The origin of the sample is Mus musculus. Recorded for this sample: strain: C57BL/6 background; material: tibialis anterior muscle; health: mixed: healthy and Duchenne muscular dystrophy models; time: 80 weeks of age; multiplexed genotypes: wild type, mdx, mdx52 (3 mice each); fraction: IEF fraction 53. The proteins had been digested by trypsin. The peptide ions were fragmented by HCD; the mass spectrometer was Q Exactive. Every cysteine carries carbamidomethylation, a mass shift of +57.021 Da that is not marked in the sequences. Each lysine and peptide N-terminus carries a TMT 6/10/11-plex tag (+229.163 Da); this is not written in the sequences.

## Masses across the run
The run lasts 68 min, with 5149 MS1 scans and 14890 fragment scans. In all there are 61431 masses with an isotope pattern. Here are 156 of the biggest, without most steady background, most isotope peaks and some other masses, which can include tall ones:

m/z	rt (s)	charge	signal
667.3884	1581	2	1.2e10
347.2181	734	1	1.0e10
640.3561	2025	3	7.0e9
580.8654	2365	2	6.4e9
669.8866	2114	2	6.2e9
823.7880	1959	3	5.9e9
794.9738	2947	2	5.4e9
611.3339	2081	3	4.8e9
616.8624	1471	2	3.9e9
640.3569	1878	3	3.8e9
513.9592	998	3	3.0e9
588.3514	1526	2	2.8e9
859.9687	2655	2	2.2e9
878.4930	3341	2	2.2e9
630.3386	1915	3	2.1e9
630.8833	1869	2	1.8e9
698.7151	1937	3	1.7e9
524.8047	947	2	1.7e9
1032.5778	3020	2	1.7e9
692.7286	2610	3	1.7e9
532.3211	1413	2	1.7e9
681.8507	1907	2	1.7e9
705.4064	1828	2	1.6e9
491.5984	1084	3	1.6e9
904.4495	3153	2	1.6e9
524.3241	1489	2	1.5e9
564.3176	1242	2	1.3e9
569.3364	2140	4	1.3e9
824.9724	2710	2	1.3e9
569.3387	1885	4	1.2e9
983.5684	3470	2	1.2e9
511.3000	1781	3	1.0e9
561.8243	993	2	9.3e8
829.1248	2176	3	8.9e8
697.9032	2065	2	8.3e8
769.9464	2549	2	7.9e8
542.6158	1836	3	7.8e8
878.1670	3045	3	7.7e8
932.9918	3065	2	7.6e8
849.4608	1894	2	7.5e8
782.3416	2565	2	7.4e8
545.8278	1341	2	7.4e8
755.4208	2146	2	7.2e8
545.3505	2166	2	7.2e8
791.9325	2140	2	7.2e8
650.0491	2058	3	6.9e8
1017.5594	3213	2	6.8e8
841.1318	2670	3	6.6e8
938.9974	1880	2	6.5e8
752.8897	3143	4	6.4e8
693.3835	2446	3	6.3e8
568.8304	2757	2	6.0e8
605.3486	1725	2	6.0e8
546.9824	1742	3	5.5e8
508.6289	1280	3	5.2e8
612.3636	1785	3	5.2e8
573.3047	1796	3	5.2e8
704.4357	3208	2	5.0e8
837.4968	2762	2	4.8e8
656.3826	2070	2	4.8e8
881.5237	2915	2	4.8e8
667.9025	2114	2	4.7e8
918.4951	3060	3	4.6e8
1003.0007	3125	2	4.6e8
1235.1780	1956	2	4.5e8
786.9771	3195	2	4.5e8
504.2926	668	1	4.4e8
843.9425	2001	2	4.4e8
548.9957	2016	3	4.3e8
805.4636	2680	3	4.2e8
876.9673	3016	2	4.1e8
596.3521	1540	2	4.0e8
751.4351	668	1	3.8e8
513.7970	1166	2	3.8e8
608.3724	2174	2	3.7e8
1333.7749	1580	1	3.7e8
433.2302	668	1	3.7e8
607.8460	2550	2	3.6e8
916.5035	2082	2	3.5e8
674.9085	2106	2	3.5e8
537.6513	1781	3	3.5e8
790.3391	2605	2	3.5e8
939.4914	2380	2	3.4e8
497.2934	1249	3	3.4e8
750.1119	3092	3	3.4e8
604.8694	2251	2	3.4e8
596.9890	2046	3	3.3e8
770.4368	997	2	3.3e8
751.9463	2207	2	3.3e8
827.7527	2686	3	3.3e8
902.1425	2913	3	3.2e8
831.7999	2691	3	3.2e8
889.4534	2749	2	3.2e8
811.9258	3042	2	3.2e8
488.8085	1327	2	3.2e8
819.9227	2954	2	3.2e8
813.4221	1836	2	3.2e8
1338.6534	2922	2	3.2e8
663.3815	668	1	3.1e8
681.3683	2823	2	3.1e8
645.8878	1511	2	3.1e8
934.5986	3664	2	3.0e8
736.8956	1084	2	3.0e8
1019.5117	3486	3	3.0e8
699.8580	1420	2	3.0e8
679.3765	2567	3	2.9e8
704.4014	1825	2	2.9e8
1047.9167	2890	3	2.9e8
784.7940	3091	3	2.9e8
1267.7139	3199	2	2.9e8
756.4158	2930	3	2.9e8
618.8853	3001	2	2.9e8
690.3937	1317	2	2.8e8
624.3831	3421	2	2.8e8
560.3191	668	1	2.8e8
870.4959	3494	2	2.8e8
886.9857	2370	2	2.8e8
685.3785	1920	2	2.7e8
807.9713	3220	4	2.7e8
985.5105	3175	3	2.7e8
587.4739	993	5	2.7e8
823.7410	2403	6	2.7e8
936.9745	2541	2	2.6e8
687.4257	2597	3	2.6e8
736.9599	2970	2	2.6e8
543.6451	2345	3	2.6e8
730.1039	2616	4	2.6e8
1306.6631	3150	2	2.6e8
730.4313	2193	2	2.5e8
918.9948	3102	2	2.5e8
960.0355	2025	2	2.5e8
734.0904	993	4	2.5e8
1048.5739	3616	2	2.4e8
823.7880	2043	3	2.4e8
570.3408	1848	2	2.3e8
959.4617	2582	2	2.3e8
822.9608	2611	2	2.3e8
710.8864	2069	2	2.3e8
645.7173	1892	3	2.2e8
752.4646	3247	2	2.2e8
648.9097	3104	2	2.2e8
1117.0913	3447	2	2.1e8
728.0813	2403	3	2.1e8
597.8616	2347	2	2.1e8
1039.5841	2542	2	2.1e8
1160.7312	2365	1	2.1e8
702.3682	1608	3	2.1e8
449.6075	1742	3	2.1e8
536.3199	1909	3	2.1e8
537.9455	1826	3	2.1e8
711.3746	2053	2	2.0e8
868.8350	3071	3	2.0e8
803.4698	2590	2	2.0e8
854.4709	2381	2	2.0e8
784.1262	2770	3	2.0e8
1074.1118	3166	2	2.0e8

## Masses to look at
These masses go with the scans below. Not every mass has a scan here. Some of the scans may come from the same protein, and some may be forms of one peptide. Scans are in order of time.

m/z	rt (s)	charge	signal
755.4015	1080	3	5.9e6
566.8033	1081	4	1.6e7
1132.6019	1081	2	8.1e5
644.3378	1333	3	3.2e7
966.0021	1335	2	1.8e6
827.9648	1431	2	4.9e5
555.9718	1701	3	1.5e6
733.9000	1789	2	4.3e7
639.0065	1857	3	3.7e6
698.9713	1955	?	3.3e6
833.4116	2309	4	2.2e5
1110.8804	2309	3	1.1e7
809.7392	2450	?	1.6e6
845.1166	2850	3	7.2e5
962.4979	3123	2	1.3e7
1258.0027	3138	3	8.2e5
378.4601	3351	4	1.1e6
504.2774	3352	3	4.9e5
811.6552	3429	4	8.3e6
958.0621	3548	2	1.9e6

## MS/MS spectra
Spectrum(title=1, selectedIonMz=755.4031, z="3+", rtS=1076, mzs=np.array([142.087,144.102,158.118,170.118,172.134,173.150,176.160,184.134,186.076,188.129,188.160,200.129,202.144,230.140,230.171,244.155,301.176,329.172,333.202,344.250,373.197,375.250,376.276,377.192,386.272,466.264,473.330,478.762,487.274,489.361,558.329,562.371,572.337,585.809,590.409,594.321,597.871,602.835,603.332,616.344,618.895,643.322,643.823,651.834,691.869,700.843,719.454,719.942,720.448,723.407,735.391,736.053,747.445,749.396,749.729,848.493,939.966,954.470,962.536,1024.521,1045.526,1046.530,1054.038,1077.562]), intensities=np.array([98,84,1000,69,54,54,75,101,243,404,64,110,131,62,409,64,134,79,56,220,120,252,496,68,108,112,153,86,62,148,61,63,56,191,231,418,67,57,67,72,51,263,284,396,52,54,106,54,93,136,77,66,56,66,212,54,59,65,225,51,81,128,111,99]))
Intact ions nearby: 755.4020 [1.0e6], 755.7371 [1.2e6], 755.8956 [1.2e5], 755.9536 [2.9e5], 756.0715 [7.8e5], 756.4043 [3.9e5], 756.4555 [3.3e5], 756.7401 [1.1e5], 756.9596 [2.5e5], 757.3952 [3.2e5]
Best candidate: RGETSGRVDDNEETIK (firm)
Protein: Adenylate kinase isoenzyme 1 (Ak1, Q9R0Y5)
Marked peaks:
ion	m/z
intact tag	230.17
y1	376.28
b1	386.27
b7-NH3++	478.76
b7++	487.27
y2	489.36
b3	572.34
b9-NH3++	585.81
y3	590.41
b9++	594.32
b10-NH3++	643.32
b10-NH3++ isotope	643.82
b10++	651.83
y4	719.45
prec-H2O+++	749.40
prec-NH3+++	749.73
y5	848.49
y15++	939.97
y6	962.54
y7	1077.56

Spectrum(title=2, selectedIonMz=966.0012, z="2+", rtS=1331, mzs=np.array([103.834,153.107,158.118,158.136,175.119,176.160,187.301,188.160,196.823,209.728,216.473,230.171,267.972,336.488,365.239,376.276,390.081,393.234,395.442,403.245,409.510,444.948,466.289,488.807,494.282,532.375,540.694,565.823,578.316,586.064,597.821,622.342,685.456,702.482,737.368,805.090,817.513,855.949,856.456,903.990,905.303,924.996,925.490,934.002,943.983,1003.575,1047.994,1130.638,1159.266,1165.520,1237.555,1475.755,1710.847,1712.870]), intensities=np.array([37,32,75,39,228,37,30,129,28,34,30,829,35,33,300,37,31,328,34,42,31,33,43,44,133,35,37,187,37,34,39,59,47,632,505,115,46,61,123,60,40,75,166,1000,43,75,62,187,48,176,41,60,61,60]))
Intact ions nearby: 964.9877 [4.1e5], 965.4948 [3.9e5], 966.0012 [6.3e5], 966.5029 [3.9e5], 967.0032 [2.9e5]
Best candidate: YTQDTM(ox)EDAVKR (firm)
Protein: von Willebrand factor A domain-containing protein 5A (Vwa5a, Q99KC8)
Marked peaks:
ion	m/z
y1	175.12
intact tag	230.17
a1	365.24
b1	393.23
a2	466.29
b2	494.28
y2	532.38
y8-CH4SO++	565.82
y8++	597.82
b3	622.34
y4-NH3	685.46
y4	702.48
b4	737.37
y5	817.51
prec-CH4SO++	934.00
y8-CH4SO	1130.64
b8-CH4SO	1165.52

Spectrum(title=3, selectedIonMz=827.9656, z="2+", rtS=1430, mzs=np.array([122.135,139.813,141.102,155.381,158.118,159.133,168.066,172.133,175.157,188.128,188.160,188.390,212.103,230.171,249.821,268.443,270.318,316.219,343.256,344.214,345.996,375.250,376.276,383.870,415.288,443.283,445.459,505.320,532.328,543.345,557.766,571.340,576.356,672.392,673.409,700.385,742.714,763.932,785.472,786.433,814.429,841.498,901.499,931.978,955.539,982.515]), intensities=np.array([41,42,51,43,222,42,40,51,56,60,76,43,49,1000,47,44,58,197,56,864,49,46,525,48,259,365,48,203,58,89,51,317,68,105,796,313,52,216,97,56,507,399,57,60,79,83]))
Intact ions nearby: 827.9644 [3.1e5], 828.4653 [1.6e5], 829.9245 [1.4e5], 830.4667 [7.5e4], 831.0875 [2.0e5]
Best candidate: NVQENPAPAEK (firm)
Protein: Zinc phosphodiesterase ELAC protein 2 (Elac2, Q80Y81)
Marked peaks:
ion	m/z
int(NP)	212.10
intact tag	230.17
a1	316.22
b1	344.21
y1	376.28
a2	415.29
b2	443.28
y2	505.32
a3	543.35
b3	571.34
y3	576.36
a4	672.39
y4	673.41
b4	700.39
a5	786.43
b5	814.43
y6	841.50
y7	955.54
b7	982.52

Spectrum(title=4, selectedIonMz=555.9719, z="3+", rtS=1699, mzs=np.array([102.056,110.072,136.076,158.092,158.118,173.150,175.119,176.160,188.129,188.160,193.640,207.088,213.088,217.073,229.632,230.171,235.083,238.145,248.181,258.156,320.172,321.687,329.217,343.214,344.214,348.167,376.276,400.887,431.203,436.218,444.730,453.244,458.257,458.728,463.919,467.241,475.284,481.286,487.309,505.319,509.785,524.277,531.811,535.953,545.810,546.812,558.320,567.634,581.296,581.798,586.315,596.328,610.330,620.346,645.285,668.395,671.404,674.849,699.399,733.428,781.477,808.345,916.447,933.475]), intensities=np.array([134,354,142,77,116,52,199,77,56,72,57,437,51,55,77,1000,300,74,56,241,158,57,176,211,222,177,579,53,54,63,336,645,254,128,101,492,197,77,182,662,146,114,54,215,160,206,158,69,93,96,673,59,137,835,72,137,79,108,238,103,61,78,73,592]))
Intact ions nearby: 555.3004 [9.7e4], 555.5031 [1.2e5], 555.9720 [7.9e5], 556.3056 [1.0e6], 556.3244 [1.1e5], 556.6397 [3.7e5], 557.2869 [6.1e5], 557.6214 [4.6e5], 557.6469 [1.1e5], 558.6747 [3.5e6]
Best candidate: NNQID(-h2o)HIDEK (good)
Protein: Lumican (Lum, P51885)
Marked peaks:
ion	m/z
imm E	102.06
imm H	110.07
int(D(-h2o)H-CO)	207.09
intact tag	230.17
int(D(-h2o)H)	235.08
b1	344.21
int(ID(-h2o)H)	348.17
y1	376.28
b2	458.26
b6-NH3++	458.73
b6++	467.24
y2-H2O	487.31
y2	505.32
a3	558.32
b8++	581.30
b8++ isotope	581.80
b3	586.32
y3	620.35
a4	671.40
b4	699.40
y4	733.43
b6-NH3	916.45
b6	933.48

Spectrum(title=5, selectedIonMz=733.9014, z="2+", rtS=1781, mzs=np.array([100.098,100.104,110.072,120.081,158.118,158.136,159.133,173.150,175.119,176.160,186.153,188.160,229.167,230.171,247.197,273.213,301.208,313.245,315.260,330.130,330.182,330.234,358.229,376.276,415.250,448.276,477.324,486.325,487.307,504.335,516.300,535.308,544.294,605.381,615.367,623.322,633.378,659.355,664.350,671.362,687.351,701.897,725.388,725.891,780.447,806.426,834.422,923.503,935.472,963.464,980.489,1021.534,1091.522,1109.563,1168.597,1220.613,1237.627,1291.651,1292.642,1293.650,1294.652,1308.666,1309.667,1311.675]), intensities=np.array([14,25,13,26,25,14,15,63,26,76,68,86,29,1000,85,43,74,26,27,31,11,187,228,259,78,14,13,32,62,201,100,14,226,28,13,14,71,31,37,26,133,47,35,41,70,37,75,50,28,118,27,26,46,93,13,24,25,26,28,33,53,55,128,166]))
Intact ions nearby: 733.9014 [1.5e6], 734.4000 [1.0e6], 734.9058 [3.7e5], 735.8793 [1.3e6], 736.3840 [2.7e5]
Best candidate: QGEE(me)FEQK (good)
Protein: Adenylate kinase isoenzyme 1 (Ak1, Q9R0Y5)
Marked peaks:
ion	m/z
imm F	120.08
intact tag	230.17
int(GEE(me))	330.13
a1	330.23
b1	358.23
y1	376.28
b2	415.25
y2-H2O	486.33
y2-NH3	487.31
y2	504.34
a3	516.30
b3	544.29
y3-H2O	615.37
y3	633.38
a4	659.36
b4	687.35
prec-NH3++	725.39
prec-NH3++ isotope	725.89
y4	780.45
a5	806.43
b5	834.42
y5	923.50
a6	935.47
b6	963.46
b7	1091.52
y7	1109.56

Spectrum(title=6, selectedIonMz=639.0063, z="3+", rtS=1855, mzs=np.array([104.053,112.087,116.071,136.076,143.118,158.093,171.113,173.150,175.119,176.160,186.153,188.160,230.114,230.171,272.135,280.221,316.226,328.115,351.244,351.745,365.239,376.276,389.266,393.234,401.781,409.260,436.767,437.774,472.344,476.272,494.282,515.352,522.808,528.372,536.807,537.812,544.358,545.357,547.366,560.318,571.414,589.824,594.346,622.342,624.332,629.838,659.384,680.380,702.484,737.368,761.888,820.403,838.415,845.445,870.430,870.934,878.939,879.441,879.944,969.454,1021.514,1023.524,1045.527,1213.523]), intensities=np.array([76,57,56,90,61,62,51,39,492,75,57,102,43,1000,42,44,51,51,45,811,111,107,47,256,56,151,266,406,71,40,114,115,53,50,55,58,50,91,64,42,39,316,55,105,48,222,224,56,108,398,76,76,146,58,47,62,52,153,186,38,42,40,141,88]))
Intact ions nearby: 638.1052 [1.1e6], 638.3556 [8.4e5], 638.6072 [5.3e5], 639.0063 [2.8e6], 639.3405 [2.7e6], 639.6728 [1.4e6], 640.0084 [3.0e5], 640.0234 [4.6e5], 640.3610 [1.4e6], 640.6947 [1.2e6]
Compared with scan 2, the neutral mass is about 15.99 Da lighter. The peaks in common include that scan's b1, b2, b3, b4, y1 and y4. Shifted by that mass, divided by the ion's charge: that scan's y8++ to 589.82.
Best candidate: YTQDTMEDAVKR (firm)
Protein: von Willebrand factor A domain-containing protein 5A (Vwa5a, Q99KC8)
Marked peaks:
ion	m/z
imm M	104.05
imm R-NH3	112.09
imm Y	136.08
int(AV-CO)	143.12
y1-NH3	158.09
int(AV)	171.11
y1	175.12
int(TQ)	230.11
intact tag	230.17
y3++	316.23
y4++	351.75
a1	365.24
b1	393.23
y5++	409.26
b2-H2O	476.27
b2	494.28
y2-NH3	515.35
int(AVK)	528.37
y8++	589.82
a3	594.35
b3	622.34
y4	702.48
b4	737.37
y11++	761.89
b5-H2O	820.40
b5	838.42
b6	969.45
b8	1213.52

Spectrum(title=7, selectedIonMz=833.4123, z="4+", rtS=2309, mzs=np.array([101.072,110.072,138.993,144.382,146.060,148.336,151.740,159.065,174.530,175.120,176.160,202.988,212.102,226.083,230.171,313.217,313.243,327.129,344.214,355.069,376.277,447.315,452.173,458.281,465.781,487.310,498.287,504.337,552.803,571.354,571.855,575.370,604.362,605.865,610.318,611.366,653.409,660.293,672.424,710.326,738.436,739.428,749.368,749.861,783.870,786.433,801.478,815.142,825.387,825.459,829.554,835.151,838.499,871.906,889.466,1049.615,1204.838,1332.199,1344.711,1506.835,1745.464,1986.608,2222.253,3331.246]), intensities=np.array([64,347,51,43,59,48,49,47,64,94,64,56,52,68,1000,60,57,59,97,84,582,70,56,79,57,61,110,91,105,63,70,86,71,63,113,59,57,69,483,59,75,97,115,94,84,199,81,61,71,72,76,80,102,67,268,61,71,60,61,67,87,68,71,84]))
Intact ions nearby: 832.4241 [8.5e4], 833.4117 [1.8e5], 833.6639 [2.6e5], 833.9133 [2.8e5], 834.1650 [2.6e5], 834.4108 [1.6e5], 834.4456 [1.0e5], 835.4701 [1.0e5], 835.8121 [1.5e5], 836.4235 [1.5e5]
Best candidate: NPGIQVHEDYDCTLNQTNIGNNNNK (good)
Protein: Protein mono-ADP-ribosyltransferase PARP3 (Parp3, Q3ULW8)
Marked peaks:
ion	m/z
imm Q	101.07
imm H	110.07
intact tag	230.17
b1	344.21
y1	376.28
b3	498.29
b8++	552.80
y3	604.36
b9++	610.32
b4	611.37
b5	739.43
b11++	749.37
b6	838.50
y6	889.47

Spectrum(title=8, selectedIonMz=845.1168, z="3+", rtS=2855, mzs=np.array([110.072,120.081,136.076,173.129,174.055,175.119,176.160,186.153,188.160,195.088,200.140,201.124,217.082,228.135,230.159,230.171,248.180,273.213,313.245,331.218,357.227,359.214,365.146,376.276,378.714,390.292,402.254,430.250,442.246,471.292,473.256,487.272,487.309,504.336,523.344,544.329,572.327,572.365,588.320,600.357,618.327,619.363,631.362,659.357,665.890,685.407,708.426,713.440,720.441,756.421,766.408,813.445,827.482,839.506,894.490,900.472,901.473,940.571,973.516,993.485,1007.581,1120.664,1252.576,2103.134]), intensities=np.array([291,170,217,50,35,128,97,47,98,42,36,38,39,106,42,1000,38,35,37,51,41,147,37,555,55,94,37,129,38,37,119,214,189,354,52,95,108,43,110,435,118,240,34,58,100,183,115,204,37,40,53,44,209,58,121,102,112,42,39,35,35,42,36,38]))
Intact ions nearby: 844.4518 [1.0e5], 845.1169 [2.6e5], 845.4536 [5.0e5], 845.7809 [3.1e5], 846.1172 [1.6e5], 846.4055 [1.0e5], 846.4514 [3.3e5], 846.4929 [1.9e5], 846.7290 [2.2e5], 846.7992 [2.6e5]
Best candidate: AEGLINLSNYSLESGHDQK (firm)
Protein: Connector enhancer of kinase suppressor of Ras 1 (Cnksr1, A2A9K7)
Marked peaks:
ion	m/z
imm H	110.07
imm Y	136.08
int(LS-CO)	173.13
int(GH)	195.09
int(IN-CO)	200.14
int(LS)	201.12
int(ES)	217.08
int(IN)	228.14
intact tag	230.17
a1	273.21
int(SNY)	365.15
y1	376.28
y4++	378.71
a2	402.25
b2	430.25
b3	487.27
y2-NH3	487.31
y2	504.34
a4	572.37
b4	600.36
y3	619.36
b5	713.44
y4	756.42
y5	813.45
b6	827.48
y6	900.47
y6 isotope	901.47
b7	940.57

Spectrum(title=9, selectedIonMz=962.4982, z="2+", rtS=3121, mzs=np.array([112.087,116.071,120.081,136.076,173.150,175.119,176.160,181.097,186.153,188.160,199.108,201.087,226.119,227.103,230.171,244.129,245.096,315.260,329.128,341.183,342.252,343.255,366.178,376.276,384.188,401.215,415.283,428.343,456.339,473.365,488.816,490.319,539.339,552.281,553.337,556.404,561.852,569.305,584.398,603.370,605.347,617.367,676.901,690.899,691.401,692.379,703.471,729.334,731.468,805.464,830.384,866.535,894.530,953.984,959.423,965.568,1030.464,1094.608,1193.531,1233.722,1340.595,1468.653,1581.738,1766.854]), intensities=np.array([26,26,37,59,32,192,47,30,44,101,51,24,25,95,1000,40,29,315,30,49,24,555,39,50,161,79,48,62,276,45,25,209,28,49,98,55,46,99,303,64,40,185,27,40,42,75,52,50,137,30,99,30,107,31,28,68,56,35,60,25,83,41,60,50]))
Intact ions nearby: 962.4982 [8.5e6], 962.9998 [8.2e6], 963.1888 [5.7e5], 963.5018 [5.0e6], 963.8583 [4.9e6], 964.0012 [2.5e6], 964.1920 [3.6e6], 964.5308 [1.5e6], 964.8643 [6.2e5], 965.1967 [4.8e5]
Best candidate: LLQFYAETCPAPER (firm)
Protein: Unconventional myosin-Ic (Myo1c, Q9WTI7)
Marked peaks:
ion	m/z
imm R-NH3	112.09
imm F	120.08
imm Y	136.08
y1	175.12
int(PE-CO)	199.11
int(AE)	201.09
int(PE)	227.10
intact tag	230.17
a1	315.26
int(CPA)	329.13
b1	343.26
y3-NH3	384.19
y3	401.22
a2	428.34
b2	456.34
y5-NH3	552.28
a3	556.40
y5	569.31
b3	584.40
a4	703.47
y6	729.33
b4	731.47
y7	830.38
a5	866.54
b5	894.53
prec-NH3++	953.98
y8	959.42
b6	965.57
y9	1030.46
b7	1094.61
y10	1193.53
y11	1340.60
y12	1468.65
y13	1581.74

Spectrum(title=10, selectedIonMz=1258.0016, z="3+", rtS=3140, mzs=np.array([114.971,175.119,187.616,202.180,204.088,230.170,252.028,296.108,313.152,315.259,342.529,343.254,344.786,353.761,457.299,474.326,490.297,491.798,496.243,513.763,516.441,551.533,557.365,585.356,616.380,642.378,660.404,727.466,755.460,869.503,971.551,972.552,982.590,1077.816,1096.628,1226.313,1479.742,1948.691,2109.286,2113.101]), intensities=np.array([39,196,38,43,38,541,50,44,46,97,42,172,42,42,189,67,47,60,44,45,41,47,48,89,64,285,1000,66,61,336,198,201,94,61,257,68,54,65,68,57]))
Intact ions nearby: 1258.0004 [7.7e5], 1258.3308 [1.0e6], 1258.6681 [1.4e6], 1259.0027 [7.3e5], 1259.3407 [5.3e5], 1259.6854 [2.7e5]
Best candidate: LNQGININPM(ox)LSDETNLCNGKPVDGLTTLR (good)
Protein: Proteoglycan 4 (Prg4, Q9JM99)
Marked peaks:
ion	m/z
y1	175.12
intact tag	230.17
a1	315.26
b1	343.25
b2	457.30
y4	490.30
a3	557.37
b3	585.36
b4	642.38
y6	660.40
a5	727.47
b5	755.46
b6	869.50
y9	971.55
y9 isotope	972.55
b7	982.59
b8	1096.63

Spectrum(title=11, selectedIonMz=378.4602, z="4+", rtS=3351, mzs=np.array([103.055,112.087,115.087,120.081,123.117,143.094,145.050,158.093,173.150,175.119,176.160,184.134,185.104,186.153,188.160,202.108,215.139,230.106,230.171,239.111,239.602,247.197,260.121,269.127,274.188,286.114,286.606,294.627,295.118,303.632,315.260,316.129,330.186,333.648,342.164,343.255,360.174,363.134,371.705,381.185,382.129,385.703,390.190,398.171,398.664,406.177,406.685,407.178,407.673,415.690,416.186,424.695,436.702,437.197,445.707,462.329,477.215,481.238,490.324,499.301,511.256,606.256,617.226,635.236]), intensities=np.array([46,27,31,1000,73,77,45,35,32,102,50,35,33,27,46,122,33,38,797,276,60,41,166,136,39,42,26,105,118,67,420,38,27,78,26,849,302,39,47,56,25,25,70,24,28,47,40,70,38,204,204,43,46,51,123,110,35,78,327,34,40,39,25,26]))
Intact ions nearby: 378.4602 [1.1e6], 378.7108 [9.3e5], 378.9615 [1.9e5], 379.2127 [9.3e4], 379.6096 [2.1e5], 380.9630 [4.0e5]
Best candidate: LFLELEPQVR plus a calcium ion in place of two protons (+37.947 Da), site not determined (good)
Protein: COP9 signalosome complex subunit 1 (Gps1, Q99LD4)
Marked peaks:
ion	m/z
imm R-NH3	112.09
imm F	120.08
y1-NH3	158.09
y1	175.12
intact tag	230.17
y2	274.19
a1	315.26
y5++	333.65
b1	343.26
y6-H2O++	381.19
y6++	390.19
y7-H2O++	445.71
a2	462.33
b2	490.32
y4	499.30
y8++	511.26

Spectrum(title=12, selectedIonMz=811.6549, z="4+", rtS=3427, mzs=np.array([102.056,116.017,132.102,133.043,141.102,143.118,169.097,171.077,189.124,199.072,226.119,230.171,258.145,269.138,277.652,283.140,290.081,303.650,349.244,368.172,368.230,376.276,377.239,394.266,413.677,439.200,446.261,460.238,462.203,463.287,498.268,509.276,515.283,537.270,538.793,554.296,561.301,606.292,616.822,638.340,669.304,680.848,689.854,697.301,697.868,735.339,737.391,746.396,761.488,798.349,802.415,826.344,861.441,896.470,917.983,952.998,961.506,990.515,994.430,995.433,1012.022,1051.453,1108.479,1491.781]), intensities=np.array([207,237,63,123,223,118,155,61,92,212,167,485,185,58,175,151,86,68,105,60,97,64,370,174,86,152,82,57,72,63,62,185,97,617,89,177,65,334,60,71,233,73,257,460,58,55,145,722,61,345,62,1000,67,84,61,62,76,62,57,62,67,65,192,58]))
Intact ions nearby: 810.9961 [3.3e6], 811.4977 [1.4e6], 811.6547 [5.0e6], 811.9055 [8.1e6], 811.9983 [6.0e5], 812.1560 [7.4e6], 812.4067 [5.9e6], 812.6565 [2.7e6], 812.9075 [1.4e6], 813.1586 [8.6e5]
Best candidate: no reliable match

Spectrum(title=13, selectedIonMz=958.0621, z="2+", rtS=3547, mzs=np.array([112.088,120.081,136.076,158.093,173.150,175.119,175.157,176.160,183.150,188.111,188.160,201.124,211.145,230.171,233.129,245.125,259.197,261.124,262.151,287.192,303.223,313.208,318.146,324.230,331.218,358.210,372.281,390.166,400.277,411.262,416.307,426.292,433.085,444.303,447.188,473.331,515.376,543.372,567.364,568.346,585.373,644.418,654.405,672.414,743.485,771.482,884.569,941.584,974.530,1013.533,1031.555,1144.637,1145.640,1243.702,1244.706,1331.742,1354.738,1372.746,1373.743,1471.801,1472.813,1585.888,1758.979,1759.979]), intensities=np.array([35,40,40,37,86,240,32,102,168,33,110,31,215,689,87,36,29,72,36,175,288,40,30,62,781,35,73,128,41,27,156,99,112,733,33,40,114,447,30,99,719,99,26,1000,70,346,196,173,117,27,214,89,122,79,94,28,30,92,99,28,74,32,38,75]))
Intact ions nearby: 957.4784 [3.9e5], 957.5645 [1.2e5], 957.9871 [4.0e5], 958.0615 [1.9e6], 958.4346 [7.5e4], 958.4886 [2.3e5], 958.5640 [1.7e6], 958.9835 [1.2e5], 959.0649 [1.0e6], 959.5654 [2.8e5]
Best candidate: TLVEVLGPYEPLLSR (firm)
Protein: Reticulophagy regulator 3 (Retreg3, Q9CQV4)
Marked peaks:
ion	m/z
imm R-NH3	112.09
imm Y	136.08
y1-NH3	158.09
y1	175.12
int(PL-CO)	183.15
int(LS)	201.12
int(PL)	211.15
intact tag	230.17
int(PY-CO)	233.13
y2-NH3	245.13
int(PY)	261.12
y2	262.15
a1	303.22
int(GPY)	318.15
int(PLL)	324.23
b1	331.22
y3-NH3	358.21
int(PYE)	390.17
int(PLLS)	411.26
a2	416.31
b2-H2O	426.29
b2	444.30
int(GPYE)	447.19
a3	515.38
b3	543.37
y5-H2O	567.36
y5-NH3	568.35
y5	585.37
a4	644.42
b4-H2O	654.41
b4	672.41
a5	743.49
b5	771.48
b6	884.57
b7	941.58
y8	974.53
y9	1031.56
y10	1144.64
y10 isotope	1145.64
y11	1243.70
y11 isotope	1244.71
y12-H2O	1354.74
y12	1372.75
y12 isotope	1373.74

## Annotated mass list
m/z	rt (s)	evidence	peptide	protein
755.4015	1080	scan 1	RGETSGRVDDNEETIK	Ak1
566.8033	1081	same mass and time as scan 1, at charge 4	RGETSGRVDDNEETIK	Ak1
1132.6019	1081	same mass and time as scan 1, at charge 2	RGETSGRVDDNEETIK	Ak1
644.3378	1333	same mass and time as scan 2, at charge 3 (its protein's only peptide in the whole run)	YTQDTM(ox)EDAVKR	Vwa5a (rests on one peptide)
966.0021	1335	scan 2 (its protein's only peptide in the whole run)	YTQDTM(ox)EDAVKR	Vwa5a (rests on one peptide)
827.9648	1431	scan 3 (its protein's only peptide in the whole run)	NVQENPAPAEK	Elac2 (rests on one peptide)
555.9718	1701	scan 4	NNQID(-h2o)HIDEK	Lum
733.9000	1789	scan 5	QGEE(me)FEQK	Ak1
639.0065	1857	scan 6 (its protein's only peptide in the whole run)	YTQDTMEDAVKR	Vwa5a (rests on one peptide)
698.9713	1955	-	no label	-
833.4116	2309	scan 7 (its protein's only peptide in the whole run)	NPGIQVHEDYDCTLNQTNIGNNNNK	Parp3 (rests on one peptide)
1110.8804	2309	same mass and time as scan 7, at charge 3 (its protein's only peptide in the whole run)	NPGIQVHEDYDCTLNQTNIGNNNNK	Parp3 (rests on one peptide)
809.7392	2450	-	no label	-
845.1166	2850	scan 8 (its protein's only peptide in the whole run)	AEGLINLSNYSLESGHDQK	Cnksr1 (rests on one peptide)
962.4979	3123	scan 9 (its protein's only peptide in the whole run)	LLQFYAETCPAPER	Myo1c (rests on one peptide)
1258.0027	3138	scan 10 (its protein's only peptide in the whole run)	LNQGININPM(ox)LSDETNLCNGKPVDGLTTLR	Prg4 (rests on one peptide)
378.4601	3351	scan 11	LFLELEPQVR with a calcium ion in place of two protons (+37.947 Da); the site is not settled	Gps1
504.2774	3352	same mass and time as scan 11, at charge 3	LFLELEPQVR and a calcium ion in place of two protons (+37.947 Da), position not fixed by the fragments	Gps1
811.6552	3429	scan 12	no label	-
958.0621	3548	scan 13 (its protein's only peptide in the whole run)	TLVEVLGPYEPLLSR	Retreg3 (rests on one peptide)

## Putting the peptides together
- Scans 1 and 5: 2 peptides of Adenylate kinase isoenzyme 1 (Ak1, Q9R0Y5). These scans cover residues 101-108 and 132-147 of its 194 residues.